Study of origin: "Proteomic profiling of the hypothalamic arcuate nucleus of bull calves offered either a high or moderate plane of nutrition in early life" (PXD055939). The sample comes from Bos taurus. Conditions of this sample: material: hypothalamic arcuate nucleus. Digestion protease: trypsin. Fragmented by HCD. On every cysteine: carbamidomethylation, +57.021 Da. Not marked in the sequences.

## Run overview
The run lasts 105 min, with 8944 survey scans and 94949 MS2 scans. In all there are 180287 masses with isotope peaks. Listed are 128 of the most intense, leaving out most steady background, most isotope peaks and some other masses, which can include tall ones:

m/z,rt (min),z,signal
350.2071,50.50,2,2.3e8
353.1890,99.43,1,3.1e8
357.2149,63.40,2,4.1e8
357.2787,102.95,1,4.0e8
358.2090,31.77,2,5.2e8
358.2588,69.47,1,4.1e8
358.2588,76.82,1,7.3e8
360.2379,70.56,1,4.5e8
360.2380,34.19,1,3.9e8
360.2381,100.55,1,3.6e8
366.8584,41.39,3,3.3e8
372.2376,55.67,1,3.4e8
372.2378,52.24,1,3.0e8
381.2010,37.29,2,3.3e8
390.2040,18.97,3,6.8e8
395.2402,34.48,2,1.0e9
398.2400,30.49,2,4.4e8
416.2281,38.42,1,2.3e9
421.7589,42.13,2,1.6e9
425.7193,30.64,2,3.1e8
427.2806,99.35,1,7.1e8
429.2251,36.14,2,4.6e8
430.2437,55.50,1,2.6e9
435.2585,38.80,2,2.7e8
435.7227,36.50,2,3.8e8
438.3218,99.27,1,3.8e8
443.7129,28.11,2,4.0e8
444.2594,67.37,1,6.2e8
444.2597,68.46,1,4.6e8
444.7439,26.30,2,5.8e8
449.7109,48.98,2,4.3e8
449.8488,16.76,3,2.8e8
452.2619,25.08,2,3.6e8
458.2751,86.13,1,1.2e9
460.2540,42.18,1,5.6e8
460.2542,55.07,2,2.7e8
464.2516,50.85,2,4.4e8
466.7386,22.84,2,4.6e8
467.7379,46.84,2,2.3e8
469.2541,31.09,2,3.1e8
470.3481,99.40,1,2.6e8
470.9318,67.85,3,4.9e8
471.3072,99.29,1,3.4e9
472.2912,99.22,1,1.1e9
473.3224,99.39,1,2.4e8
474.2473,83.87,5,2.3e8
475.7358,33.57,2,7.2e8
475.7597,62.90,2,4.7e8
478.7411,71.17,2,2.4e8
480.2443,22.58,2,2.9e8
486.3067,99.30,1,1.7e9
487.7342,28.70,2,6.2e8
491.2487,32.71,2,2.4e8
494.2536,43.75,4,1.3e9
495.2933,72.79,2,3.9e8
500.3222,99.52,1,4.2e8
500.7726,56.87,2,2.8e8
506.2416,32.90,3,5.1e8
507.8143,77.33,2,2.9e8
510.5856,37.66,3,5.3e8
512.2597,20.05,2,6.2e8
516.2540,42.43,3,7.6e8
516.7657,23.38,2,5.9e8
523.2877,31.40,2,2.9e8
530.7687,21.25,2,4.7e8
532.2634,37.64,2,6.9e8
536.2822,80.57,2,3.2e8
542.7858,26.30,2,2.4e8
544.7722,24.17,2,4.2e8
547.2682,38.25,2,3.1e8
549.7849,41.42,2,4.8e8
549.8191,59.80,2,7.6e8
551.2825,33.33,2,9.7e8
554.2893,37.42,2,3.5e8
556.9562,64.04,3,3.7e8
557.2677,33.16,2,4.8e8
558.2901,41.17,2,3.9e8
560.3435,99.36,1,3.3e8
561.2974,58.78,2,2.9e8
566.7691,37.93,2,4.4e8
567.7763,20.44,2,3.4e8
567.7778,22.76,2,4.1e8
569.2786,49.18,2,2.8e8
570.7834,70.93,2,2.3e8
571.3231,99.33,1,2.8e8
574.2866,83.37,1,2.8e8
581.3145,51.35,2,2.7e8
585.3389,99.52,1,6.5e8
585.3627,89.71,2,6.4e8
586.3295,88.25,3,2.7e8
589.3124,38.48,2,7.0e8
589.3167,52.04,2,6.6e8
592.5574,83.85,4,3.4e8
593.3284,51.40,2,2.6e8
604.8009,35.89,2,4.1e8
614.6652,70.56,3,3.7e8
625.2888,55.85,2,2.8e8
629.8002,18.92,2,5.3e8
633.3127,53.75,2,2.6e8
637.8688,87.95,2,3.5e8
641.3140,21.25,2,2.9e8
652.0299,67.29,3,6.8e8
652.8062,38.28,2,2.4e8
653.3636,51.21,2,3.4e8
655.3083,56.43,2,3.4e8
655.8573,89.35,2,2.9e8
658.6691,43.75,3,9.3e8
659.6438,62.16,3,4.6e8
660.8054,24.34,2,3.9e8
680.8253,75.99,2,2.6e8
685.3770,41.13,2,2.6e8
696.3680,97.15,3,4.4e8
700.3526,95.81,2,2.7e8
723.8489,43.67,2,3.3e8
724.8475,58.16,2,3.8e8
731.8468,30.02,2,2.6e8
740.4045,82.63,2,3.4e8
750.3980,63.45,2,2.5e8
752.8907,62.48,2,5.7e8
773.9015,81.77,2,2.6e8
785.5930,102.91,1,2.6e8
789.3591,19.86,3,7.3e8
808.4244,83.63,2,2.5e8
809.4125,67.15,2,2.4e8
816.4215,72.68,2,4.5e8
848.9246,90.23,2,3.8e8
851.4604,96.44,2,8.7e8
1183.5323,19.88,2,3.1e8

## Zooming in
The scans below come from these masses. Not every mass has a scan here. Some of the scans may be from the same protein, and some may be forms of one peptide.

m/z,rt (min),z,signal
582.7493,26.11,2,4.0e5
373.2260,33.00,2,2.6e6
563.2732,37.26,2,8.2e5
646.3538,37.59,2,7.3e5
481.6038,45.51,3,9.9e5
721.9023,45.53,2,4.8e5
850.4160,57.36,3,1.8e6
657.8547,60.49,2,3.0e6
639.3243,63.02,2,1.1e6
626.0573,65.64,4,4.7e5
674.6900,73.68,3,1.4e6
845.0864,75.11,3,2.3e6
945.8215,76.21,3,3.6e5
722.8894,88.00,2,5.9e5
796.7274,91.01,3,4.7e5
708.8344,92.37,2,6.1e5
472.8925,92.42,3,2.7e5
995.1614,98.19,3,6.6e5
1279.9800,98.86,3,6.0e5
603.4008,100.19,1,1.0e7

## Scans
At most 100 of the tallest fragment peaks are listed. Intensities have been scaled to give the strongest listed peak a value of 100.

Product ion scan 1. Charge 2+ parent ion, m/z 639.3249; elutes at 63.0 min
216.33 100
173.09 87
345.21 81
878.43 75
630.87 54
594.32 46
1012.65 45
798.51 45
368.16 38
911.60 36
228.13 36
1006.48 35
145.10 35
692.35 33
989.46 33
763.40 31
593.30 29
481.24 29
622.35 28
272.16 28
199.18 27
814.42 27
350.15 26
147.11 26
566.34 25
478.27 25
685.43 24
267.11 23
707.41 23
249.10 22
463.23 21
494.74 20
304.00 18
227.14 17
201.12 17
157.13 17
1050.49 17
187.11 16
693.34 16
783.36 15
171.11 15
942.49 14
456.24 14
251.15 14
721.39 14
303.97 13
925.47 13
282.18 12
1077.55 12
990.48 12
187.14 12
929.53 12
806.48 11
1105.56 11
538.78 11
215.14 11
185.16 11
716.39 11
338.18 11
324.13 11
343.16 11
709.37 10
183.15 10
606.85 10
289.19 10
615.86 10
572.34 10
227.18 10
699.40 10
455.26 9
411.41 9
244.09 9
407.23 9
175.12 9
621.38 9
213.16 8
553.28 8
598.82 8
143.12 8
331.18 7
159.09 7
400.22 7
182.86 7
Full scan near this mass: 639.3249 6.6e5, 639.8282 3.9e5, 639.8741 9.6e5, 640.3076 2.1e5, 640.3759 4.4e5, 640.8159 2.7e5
Peak identities:
  147.11 y1
  407.23 y3
  478.27 y4
  593.30 y5
  692.35 y6
  763.40 y7
  878.43 y8
  1006.48 y9
  1105.56 y10
  553.28 y10++
  173.09 b2
  272.16 b3
  400.22 b4
  699.40 y7-CH4SO
  814.42 y8-CH4SO
  942.49 y9-CH4SO
  989.46 y9-NH3
  494.74 y9-H2O++
  783.36 b8-NH3
  145.10 a2
  343.16 internal VQD
ID: TAVQDAVDALM(ox)K
Certainty: 99%
Lower-ranked matches: nothing close

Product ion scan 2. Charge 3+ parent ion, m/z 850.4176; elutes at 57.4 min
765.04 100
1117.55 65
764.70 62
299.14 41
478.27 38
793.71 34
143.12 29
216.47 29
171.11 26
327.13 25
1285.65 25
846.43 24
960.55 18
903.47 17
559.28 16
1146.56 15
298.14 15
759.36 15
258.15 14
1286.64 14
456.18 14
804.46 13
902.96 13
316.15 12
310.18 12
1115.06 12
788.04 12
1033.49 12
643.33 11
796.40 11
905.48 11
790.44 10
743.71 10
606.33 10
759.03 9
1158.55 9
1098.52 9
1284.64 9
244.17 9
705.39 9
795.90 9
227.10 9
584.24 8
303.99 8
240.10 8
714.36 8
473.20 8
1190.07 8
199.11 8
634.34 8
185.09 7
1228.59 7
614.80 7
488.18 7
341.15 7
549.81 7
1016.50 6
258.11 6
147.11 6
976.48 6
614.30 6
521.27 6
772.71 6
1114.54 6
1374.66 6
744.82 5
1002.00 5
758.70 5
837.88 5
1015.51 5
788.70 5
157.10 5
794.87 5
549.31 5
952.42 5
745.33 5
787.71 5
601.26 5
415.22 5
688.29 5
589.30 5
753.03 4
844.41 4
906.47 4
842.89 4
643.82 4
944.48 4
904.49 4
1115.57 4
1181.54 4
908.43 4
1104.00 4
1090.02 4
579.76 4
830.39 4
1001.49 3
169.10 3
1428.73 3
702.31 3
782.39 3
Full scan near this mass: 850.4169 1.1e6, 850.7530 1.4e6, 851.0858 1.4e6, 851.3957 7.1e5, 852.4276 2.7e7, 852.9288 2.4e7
Peak identities:
  147.11 y1
  310.18 y2
  478.27 y4
  606.33 y5
  705.39 y6
  804.46 y7
  960.55 y9
  549.31 y10++
  714.36 y13++
  795.90 y14++
  846.43 y15++
  902.96 y16++
  976.48 y17++
  1033.49 y18++
  1146.56 y20++
  764.70 y20+++
  1190.07 y21++
  793.71 y21+++
  171.11 b2
  258.15 b3
  745.33 b7
  589.30 y5-NH3
  944.48 y17-CH4SO++
  1181.54 y21-NH3++
  143.12 a2
  844.41 precursor-H2O+++
  341.15 internal PEN
  488.18 internal PENM(ox)
  601.26 internal PENM(ox)I
  702.31 internal PENM(ox)IT
  549.81 y10++ M+1
  765.04 y20+++ M+1
  796.40 y14++ M+1
  903.47 y16++ M+1
ID: AVSPENM(ox)ITYSENHGVVVQPAYK
Certainty: 99%
Lower-ranked matches: nothing close

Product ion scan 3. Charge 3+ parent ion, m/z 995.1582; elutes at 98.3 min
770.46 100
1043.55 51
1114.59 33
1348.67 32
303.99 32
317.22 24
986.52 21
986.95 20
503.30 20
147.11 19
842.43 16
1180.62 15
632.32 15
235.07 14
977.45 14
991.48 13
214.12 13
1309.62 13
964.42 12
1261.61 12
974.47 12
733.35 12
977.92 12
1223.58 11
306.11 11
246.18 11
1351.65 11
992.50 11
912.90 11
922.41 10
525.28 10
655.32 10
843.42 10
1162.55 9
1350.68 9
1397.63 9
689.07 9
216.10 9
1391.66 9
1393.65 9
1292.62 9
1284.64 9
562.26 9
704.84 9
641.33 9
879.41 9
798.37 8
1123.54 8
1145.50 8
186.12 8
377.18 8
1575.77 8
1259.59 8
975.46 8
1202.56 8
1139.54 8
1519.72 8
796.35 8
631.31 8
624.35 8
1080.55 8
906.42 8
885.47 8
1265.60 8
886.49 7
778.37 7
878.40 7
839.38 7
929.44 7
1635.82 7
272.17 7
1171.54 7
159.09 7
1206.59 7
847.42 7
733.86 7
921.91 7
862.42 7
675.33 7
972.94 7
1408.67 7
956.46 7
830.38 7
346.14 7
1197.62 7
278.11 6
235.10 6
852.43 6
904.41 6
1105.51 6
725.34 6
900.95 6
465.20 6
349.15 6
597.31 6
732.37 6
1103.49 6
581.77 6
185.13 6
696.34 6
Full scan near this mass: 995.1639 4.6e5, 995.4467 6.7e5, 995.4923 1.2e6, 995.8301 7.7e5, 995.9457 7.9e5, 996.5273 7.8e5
Peak identities:
  147.11 y1
  246.18 y2
  317.22 y3
  503.30 y4
  770.46 y7
  885.47 y8
  986.52 y9
  1043.55 y10
  1114.59 y11
  1261.61 y12
  631.31 y12++
  1348.67 y13
  1575.77 y16
  214.12 b2
  377.18 b3
  562.26 b5
  878.40 b8
  991.48 b9
  1105.51 b10
  1162.55 b11
  1309.62 b12
  1408.67 b13
  1635.82 b16
  1197.62 y12-CH4SO
  974.47 b9-NH3
  1145.50 b11-NH3
  1391.66 b13-NH3
  1519.72 b15-NH3
  186.12 a2
  216.10 internal TN
  235.07 internal SM(ox)
  278.11 internal NY
  306.11 internal SM(ox)A
  349.15 internal YGQ
  525.28 internal PGLWA
  624.35 internal PGLWAV
  159.09 immonium W
ID: VNYGQTTNINGFVGAVSM(ox)AGTDPGLWAVK
Certainty: 99%
Lower-ranked matches: nothing close

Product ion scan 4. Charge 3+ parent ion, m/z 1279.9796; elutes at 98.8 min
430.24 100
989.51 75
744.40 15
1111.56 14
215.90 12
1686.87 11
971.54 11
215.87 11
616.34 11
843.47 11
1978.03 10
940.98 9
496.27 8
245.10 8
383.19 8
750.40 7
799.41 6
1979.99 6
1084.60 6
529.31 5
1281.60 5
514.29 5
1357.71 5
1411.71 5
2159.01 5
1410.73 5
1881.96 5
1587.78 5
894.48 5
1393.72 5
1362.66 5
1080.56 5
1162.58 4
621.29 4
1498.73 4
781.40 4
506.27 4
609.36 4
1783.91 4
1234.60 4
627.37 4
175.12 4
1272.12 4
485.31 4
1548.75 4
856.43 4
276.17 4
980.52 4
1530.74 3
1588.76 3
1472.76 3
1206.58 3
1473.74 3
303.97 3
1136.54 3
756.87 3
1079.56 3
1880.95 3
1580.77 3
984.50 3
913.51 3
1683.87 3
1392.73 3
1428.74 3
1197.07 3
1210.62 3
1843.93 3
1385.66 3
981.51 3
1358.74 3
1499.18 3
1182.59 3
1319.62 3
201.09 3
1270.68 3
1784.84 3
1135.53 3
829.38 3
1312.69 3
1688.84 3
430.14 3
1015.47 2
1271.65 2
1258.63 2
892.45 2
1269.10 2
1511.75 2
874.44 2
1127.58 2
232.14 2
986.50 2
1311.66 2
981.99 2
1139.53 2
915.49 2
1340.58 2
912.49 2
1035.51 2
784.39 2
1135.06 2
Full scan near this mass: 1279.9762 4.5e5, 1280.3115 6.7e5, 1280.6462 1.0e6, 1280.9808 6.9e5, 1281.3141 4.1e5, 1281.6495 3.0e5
Peak identities:
  175.12 y1
  232.14 y2
  430.24 y4
  529.31 y5
  616.34 y6
  744.40 y7
  843.47 y8
  971.54 y9
  1084.60 y10
  1270.68 y11
  1357.71 y12
  1472.76 y13
  1587.78 y14
  1686.87 y15
  1783.91 y16
  892.45 y16++
  1880.95 y17
  940.98 y17++
  1978.03 y18
  989.51 y18++
  1111.56 y20++
  201.09 b2
  514.29 b5
  627.37 b6
  799.41 b8
  912.49 b9
  1127.58 b11
  1428.74 b14
  980.52 y18-H2O++
  1197.07 y22-NH3++
  1511.75 y28-NH3++
  383.19 b4-H2O
  496.27 b5-H2O
  609.36 b6-H2O
  781.40 b8-H2O
  894.48 b9-H2O
  1210.62 b12-H2O
  1311.66 b13-H2O
  1312.69 b13-NH3
  1410.73 b14-H2O
  1411.71 b14-NH3
  1843.93 b18-NH3
  245.10 internal PM(ox)
  621.29 internal PPPVDD
  1881.96 y17 M+1
ID: EALSIIGDINTTTVSTPM(ox)PPPVDDSWLQVQSVPTGR
Certainty: 99%
Lower-ranked matches: nothing close

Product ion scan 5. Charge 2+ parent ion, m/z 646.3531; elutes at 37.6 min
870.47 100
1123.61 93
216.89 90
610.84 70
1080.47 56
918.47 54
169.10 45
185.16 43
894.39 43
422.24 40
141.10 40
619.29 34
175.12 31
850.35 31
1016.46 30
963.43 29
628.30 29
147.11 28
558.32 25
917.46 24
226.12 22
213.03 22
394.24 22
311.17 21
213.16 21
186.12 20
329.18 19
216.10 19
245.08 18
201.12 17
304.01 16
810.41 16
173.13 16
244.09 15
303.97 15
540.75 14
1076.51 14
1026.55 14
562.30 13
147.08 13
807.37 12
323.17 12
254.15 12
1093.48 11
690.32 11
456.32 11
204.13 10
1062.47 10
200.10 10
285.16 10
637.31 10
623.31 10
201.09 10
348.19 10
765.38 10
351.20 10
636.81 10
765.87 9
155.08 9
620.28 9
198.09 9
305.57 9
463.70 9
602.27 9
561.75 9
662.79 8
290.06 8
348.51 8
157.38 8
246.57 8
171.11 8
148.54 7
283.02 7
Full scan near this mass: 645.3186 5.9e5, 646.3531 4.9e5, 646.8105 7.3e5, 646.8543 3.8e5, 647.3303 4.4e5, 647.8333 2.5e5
Peak identities:
  147.11 y1
  204.13 y2
  348.19 y4
  558.32 y6
  870.47 y9
  1026.55 y11
  1123.61 y12
  562.30 y12++
  610.84 y13++
  169.10 b2
  323.17 b4
  422.24 b5
  186.12 y2-H2O
  141.10 a2
  394.24 a5
  254.15 internal PGV
  351.20 internal PPGV
ID: APPGVPSQPIGSGK
Certainty: 99%
Lower-ranked matches: nothing close

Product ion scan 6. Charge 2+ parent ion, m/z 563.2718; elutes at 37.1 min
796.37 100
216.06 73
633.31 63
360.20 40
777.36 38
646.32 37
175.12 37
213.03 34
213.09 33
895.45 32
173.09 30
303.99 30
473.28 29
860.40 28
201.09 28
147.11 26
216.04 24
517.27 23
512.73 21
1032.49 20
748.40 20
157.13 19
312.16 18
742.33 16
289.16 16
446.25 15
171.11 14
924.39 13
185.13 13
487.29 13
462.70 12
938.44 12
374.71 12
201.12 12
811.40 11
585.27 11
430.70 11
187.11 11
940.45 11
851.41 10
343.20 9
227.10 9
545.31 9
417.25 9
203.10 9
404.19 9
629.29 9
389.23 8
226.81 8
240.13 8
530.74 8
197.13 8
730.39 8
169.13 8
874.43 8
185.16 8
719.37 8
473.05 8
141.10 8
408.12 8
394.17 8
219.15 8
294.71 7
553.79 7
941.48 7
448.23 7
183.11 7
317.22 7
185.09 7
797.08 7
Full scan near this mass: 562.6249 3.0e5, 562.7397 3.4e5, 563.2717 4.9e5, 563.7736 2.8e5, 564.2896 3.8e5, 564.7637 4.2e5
Peak identities:
  175.12 y1
  360.20 y3
  473.28 y4
  633.31 y5
  796.37 y6
  895.45 y7
  448.23 y7++
  213.09 b2-H2O
  312.16 b3-H2O
  203.10 a2
ID: ETVYCIGQR
Certainty: 99%
Lower-ranked matches: nothing close
Likely interfering peptide: AEM(ox)MELNDR [z=2] - b2 201.09, y3 404.19, y4 517.27, y5 646.32, y6 777.36, y7 924.39

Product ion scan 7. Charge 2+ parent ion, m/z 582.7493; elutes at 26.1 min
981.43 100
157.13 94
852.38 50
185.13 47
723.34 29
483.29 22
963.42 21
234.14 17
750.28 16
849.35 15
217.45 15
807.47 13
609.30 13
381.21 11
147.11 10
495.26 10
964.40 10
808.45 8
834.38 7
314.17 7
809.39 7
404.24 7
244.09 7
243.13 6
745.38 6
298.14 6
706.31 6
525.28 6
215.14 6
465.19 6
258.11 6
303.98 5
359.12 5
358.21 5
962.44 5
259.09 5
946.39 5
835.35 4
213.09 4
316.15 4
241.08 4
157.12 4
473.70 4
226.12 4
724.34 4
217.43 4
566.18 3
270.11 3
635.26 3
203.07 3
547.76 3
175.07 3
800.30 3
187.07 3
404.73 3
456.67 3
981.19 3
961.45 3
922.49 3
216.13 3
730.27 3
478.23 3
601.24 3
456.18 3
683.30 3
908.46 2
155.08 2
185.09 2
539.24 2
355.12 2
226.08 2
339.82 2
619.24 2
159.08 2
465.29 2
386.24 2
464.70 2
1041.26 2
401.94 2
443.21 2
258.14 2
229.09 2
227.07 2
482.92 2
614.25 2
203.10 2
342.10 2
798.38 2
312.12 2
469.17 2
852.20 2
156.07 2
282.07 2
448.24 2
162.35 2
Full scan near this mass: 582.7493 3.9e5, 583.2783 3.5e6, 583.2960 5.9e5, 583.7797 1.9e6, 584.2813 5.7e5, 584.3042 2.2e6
Peak identities:
  147.11 y1
  635.26 y5
  750.28 y6
  849.35 y7
  962.44 y8
  203.07 b2
  316.15 b3
  298.14 b3-H2O
  175.07 a2
ID: DSLVDDEDEK
Certainty: 90%
Lower-ranked matches: nothing close
Likely interfering peptide: DQDPQVPPAAK [z=2] - b2 244.09, b3 359.12, y4 386.24, b4 456.18, y5 483.29, b6 683.30, y8 807.47

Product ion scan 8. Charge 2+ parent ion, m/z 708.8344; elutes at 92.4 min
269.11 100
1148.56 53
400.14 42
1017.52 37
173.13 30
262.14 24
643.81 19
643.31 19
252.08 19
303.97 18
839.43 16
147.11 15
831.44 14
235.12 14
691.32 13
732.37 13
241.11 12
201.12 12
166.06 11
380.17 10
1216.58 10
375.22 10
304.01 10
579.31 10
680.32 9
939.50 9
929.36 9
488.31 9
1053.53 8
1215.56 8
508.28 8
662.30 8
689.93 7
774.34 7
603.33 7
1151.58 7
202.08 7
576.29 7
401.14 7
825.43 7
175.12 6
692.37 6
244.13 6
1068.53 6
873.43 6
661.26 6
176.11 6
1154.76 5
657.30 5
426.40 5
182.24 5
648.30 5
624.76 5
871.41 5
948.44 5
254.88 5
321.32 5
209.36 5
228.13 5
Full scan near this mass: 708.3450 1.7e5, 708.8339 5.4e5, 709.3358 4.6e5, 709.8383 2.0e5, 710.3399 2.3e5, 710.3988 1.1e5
Peak identities:
  147.11 y1
  262.14 y2
  375.22 y3
  488.31 y4
  603.33 y5
  732.37 y6
  831.44 y7
  1017.52 y8
  1148.56 y9
  643.31 y10++
  269.11 b2
  400.14 b3
  929.36 b7
  244.13 y2-H2O
  241.11 a2
  643.81 y10++ M+1
ID: MHMWVEDILDK
Certainty: 99%
Lower-ranked matches: nothing close
Likely interfering peptide: TVM(ox)ENFVAFVDK [z=2] - b2 201.12, y4 508.28, y5 579.31, y9 1068.53, y10 1215.56

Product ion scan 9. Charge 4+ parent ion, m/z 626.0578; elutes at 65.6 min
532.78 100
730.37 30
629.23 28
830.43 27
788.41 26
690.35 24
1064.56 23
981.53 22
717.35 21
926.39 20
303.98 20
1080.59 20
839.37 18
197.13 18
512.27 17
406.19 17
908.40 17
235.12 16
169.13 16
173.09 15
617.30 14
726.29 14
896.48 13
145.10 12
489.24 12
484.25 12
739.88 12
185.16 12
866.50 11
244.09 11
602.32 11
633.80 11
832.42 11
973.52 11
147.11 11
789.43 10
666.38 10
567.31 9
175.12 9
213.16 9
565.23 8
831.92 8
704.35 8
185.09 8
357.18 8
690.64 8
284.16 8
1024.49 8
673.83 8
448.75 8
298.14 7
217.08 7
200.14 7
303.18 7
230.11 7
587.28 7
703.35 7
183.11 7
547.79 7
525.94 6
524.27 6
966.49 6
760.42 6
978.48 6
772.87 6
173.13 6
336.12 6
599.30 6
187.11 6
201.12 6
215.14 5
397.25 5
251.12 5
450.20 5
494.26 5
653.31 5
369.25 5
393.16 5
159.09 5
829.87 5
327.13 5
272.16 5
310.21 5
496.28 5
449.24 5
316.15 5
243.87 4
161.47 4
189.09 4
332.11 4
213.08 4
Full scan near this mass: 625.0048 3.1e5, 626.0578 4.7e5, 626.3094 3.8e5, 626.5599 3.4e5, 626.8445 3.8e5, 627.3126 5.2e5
Peak identities:
  175.12 y1
  303.18 y2
  602.32 y5
  717.35 y6
  830.43 y7
  484.25 y8++
  1064.56 y9
  532.78 y9++
  633.80 y11++
  690.35 y12++
  739.88 y13++
  788.41 y14++
  525.94 y14+++
  831.92 y15++
  629.23 b6
  726.29 b7
  839.37 b8
  926.39 b9
  524.27 y9-NH3++
  565.23 b6-CH4SO
  908.40 b9-H2O
  284.16 internal SPV
  298.14 internal LSD-H2O
  310.21 internal PVL
  316.15 internal LSD
  357.18 internal VEQ
  512.27 internal PVLSD
  832.42 y15++ M+1
ID: SAM(ox)AHDPISPVLSDPHLDAVEQR
Certainty: 99%
Lower-ranked matches: nothing close

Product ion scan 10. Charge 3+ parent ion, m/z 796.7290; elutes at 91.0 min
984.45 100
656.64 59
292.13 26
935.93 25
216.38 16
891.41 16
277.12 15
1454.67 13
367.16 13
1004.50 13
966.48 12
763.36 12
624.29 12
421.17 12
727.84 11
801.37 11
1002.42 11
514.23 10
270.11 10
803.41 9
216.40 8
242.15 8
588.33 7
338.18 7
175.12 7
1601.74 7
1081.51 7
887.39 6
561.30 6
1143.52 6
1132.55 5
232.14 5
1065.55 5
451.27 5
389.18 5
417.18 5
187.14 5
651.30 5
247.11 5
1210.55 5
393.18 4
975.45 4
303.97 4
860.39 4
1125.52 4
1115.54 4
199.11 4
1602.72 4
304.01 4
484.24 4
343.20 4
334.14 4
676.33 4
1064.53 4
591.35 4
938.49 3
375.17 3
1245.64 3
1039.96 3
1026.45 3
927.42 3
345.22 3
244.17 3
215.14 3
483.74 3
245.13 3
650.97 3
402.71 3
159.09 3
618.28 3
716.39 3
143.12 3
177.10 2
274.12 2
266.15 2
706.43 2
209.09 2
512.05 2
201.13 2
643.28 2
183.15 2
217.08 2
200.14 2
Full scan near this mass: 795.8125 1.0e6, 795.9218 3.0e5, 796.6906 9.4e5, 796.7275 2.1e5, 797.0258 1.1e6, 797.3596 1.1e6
Peak identities:
  175.12 y1
  232.14 y2
  345.22 y3
  561.30 y5
  676.33 y6
  763.36 y7
  891.41 y8
  1004.50 y9
  1132.55 y10
  1245.64 y11
  215.14 b2
  343.20 b3
  860.39 b7
  1143.52 b10
  1115.54 y10-NH3
  1026.45 b9-H2O
  1125.52 b10-H2O
  187.14 a2
  159.09 immonium W
ID: TLQWDTDPSVLQLQSDSELGR
Certainty: 99%
Lower-ranked matches: nothing close
Likely interfering peptide: SGFEPPGDFPFEDYSQHIYR [z=3] - b3 292.13, y2 338.18, b4 421.17, y3 451.27, y4 588.33, y6 803.41, y7 966.48, y8 1081.51, y9 1210.55, y11 1454.67, y12 1601.74

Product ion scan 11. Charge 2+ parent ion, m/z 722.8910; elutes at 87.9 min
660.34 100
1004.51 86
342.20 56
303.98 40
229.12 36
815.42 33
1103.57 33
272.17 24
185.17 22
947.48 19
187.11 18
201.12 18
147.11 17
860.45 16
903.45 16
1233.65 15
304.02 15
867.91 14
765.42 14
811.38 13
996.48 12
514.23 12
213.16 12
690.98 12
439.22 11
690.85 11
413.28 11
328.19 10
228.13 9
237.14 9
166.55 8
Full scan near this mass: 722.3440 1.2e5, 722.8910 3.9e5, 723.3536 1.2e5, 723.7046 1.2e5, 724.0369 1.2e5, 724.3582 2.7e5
Peak identities:
  147.11 y1
  660.34 y6
  860.45 y8
  947.48 y9
  1004.51 y10
  1103.57 y11
  229.12 b2
  342.20 b3
  201.12 a2
  185.17 internal LV-CO
  213.16 internal LV
ID: IDLVGSSIPGMLDK
Certainty: 99%
Lower-ranked matches: nothing close

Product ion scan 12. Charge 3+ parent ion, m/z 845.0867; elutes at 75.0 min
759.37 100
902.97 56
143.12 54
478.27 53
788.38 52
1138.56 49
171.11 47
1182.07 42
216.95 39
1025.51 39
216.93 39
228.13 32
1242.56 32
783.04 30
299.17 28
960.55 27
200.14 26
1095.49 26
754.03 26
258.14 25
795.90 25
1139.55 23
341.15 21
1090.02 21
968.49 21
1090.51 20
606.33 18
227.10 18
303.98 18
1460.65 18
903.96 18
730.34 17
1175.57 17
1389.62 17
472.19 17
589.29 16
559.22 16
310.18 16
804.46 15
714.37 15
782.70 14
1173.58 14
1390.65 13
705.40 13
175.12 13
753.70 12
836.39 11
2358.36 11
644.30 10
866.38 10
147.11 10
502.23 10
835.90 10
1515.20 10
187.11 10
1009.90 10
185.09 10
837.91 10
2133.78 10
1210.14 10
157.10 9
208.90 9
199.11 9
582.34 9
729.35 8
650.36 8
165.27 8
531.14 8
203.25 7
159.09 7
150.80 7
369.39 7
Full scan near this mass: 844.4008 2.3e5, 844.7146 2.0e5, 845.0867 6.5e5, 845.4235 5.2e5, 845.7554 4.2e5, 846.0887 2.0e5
Compared with scan 2, this peptide measures about 15.99 Da lighter. Recurring here: that scan's y4, y5, y6, y7, y9, y13++, y14++ and y16++. Moved by the same mass, divided by the ion's charge: that scan's y17++ to 968.49, y18++ to 1025.51, y20++ to 1138.56, y20+++ to 759.37, y21++ to 1182.07.
Peak identities:
  147.11 y1
  310.18 y2
  478.27 y4
  606.33 y5
  705.40 y6
  804.46 y7
  960.55 y9
  714.37 y13++
  795.90 y14++
  902.97 y16++
  968.49 y17++
  1025.51 y18++
  1090.02 y19++
  1138.56 y20++
  759.37 y20+++
  1182.07 y21++
  788.38 y21+++
  171.11 b2
  258.14 b3
  589.29 y5-NH3
  837.91 y15-NH3++
  1173.58 y21-NH3++
  143.12 a2
  341.15 internal PEN
  472.19 internal PENM
ID: AVSPENMITYSENHGVVVQPAYK
Certainty: 99%
Lower-ranked matches: nothing close

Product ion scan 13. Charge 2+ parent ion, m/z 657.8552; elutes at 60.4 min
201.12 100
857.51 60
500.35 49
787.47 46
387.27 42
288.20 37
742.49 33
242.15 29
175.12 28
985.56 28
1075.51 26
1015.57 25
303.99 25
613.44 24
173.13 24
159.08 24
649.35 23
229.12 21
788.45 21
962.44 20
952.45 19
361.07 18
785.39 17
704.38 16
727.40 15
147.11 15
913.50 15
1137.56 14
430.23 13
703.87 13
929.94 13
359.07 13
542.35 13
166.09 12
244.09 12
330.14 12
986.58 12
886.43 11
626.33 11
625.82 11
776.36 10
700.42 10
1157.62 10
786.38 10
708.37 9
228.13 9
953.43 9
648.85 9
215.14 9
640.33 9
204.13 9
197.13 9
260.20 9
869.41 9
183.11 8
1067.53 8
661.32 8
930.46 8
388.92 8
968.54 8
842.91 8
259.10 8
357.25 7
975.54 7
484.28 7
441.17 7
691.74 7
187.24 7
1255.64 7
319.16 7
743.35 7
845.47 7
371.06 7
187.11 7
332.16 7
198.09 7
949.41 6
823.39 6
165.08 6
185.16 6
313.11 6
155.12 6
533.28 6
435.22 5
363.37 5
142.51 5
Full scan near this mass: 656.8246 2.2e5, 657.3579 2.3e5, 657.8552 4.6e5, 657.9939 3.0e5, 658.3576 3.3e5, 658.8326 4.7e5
Peak identities:
  175.12 y1
  288.20 y2
  387.27 y3
  500.35 y4
  613.44 y5
  742.49 y6
  857.51 y7
  985.56 y8
  159.08 b2
  330.14 b4
  968.54 y8-NH3
  484.28 y8-H2O++
  198.09 b3-H2O
  313.11 b4-NH3
  441.17 b5-NH3
  648.85 precursor-H2O++
  649.35 precursor-NH3++
ID: ASGNQDEILVIR
Certainty: 99%
Lower-ranked matches: nothing close

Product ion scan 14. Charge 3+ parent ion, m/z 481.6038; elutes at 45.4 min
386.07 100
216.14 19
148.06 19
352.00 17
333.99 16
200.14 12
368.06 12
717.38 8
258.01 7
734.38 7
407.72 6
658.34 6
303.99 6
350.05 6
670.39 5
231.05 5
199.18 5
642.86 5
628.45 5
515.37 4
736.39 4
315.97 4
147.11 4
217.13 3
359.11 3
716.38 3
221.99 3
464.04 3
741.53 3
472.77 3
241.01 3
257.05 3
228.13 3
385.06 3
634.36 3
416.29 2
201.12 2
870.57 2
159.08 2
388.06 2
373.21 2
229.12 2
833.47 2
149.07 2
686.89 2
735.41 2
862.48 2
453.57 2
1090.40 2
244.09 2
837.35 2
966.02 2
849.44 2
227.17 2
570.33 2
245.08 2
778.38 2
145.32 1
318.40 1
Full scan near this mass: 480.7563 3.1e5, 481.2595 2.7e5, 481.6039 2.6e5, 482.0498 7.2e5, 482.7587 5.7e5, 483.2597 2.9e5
Against scan 13, this peptide measures about 128.09 Da heavier. Shared peaks include that scan's b2. Moved by the same mass: scan 13's y2 to 416.29 (y3 here), y3 to 515.37 (y4 here), y4 to 628.45 (y5 here), y5 to 741.53 (y6 here), y6 to 870.57 (y7 here).
Peak identities:
  147.11 y1
  416.29 y3
  515.37 y4
  628.45 y5
  741.53 y6
  870.57 y7
  642.86 y11++
  159.08 b2
  200.14 y3-NH3++
  634.36 y11-NH3++
ID: ASGNQDEILVIRK
Certainty: 90%
Lower-ranked matches: nothing close

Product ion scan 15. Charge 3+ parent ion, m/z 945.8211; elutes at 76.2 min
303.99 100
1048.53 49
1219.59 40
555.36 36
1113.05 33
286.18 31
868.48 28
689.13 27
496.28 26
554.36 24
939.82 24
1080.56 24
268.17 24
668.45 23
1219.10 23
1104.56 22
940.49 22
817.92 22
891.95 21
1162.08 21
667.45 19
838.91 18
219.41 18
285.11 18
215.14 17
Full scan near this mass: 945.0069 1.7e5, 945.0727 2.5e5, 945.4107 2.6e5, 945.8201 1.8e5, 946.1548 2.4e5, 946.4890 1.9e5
Peak identities:
  868.48 y7
  817.92 y15++
  1048.53 y19++
  1162.08 y21++
  1219.10 y22++
  286.18 b3
  268.17 b3-H2O
  496.28 b5-NH3
  1080.56 b21-H2O++
  939.82 precursor-H2O+++
  1219.59 y22++ M+1
ID: LATLNVQGQEFESGGSVIHPLNLHM(ox)K
Certainty: 60%
Lower-ranked matches: something else, probability 40%

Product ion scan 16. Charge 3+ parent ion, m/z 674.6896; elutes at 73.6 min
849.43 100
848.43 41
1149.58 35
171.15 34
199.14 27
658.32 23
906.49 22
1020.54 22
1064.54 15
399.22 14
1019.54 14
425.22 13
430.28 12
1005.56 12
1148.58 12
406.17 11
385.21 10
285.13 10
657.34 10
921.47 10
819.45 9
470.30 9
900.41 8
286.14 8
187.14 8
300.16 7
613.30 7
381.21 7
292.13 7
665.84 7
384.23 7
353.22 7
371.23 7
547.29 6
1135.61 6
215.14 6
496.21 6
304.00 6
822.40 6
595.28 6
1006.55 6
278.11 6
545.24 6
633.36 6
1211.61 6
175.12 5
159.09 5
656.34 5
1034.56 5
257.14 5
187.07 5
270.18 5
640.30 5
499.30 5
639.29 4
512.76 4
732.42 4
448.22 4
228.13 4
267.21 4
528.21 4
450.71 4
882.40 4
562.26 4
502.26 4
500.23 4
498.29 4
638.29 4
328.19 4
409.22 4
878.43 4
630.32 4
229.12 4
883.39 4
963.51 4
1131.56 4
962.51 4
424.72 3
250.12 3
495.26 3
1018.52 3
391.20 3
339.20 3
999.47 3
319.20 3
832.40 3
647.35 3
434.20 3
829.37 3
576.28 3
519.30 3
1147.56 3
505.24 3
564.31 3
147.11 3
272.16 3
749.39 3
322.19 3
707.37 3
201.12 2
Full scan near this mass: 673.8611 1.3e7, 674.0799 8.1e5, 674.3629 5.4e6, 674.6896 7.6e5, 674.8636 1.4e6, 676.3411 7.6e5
Peak identities: no ion series assigned
ID: unknown
Part of the spectrum fits: VVEGLPINDFSR [z=2] - y1 175.12, b2 199.14, b3 328.19, b4 385.21, y3 409.22, b5 498.29, y5 638.29, y7 848.43

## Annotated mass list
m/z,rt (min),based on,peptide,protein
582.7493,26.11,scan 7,DSLVDDEDEK,TMX4
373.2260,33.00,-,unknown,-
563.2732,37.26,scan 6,ETVYCIGQR,NCK1
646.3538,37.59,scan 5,APPGVPSQPIGSGK,DNM1
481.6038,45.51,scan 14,ASGNQDEILVIRK,DNM1
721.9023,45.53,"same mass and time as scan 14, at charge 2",ASGNQDEILVIRK,DNM1
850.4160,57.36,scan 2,AVSPENM(ox)ITYSENHGVVVQPAYK,CD200
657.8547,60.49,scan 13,ASGNQDEILVIR,DNM1
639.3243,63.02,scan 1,TAVQDAVDALM(ox)K,RANGAP1
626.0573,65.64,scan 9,SAM(ox)AHDPISPVLSDPHLDAVEQR,FAM20B
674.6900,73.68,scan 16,unknown,-
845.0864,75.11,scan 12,AVSPENMITYSENHGVVVQPAYK,CD200
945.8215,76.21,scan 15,LATLNVQGQEFESGGSVIHPLNLHM(ox)K (uncertain),"PCYOX1, if the peptide is right"
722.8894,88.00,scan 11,IDLVGSSIPGMLDK,SH3KBP1
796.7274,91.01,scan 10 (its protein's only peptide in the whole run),TLQWDTDPSVLQLQSDSELGR,DYNC1I1 (rests on one peptide)
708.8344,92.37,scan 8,MHMWVEDILDK,PCYOX1
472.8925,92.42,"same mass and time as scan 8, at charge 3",MHMWVEDILDK,PCYOX1
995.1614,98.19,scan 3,VNYGQTTNINGFVGAVSM(ox)AGTDPGLWAVK,PCYOX1
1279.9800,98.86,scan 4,EALSIIGDINTTTVSTPM(ox)PPPVDDSWLQVQSVPTGR,DNM1
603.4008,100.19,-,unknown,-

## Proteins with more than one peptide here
- Scans 3 and 8: 2 peptides of Prenylcysteine oxidase 1 (PCYOX1, F1N2K1). These scans cover residues 155-165 and 226-254 of its 508 residues. Scan 15 may belong here too.
- Scans 4, 5, 13 and 14: 4 peptides of Dynamin-1 (DNM1, Q08DF4). These scans cover residues 511-523, 737-772 and 839-852 of its 856 residues.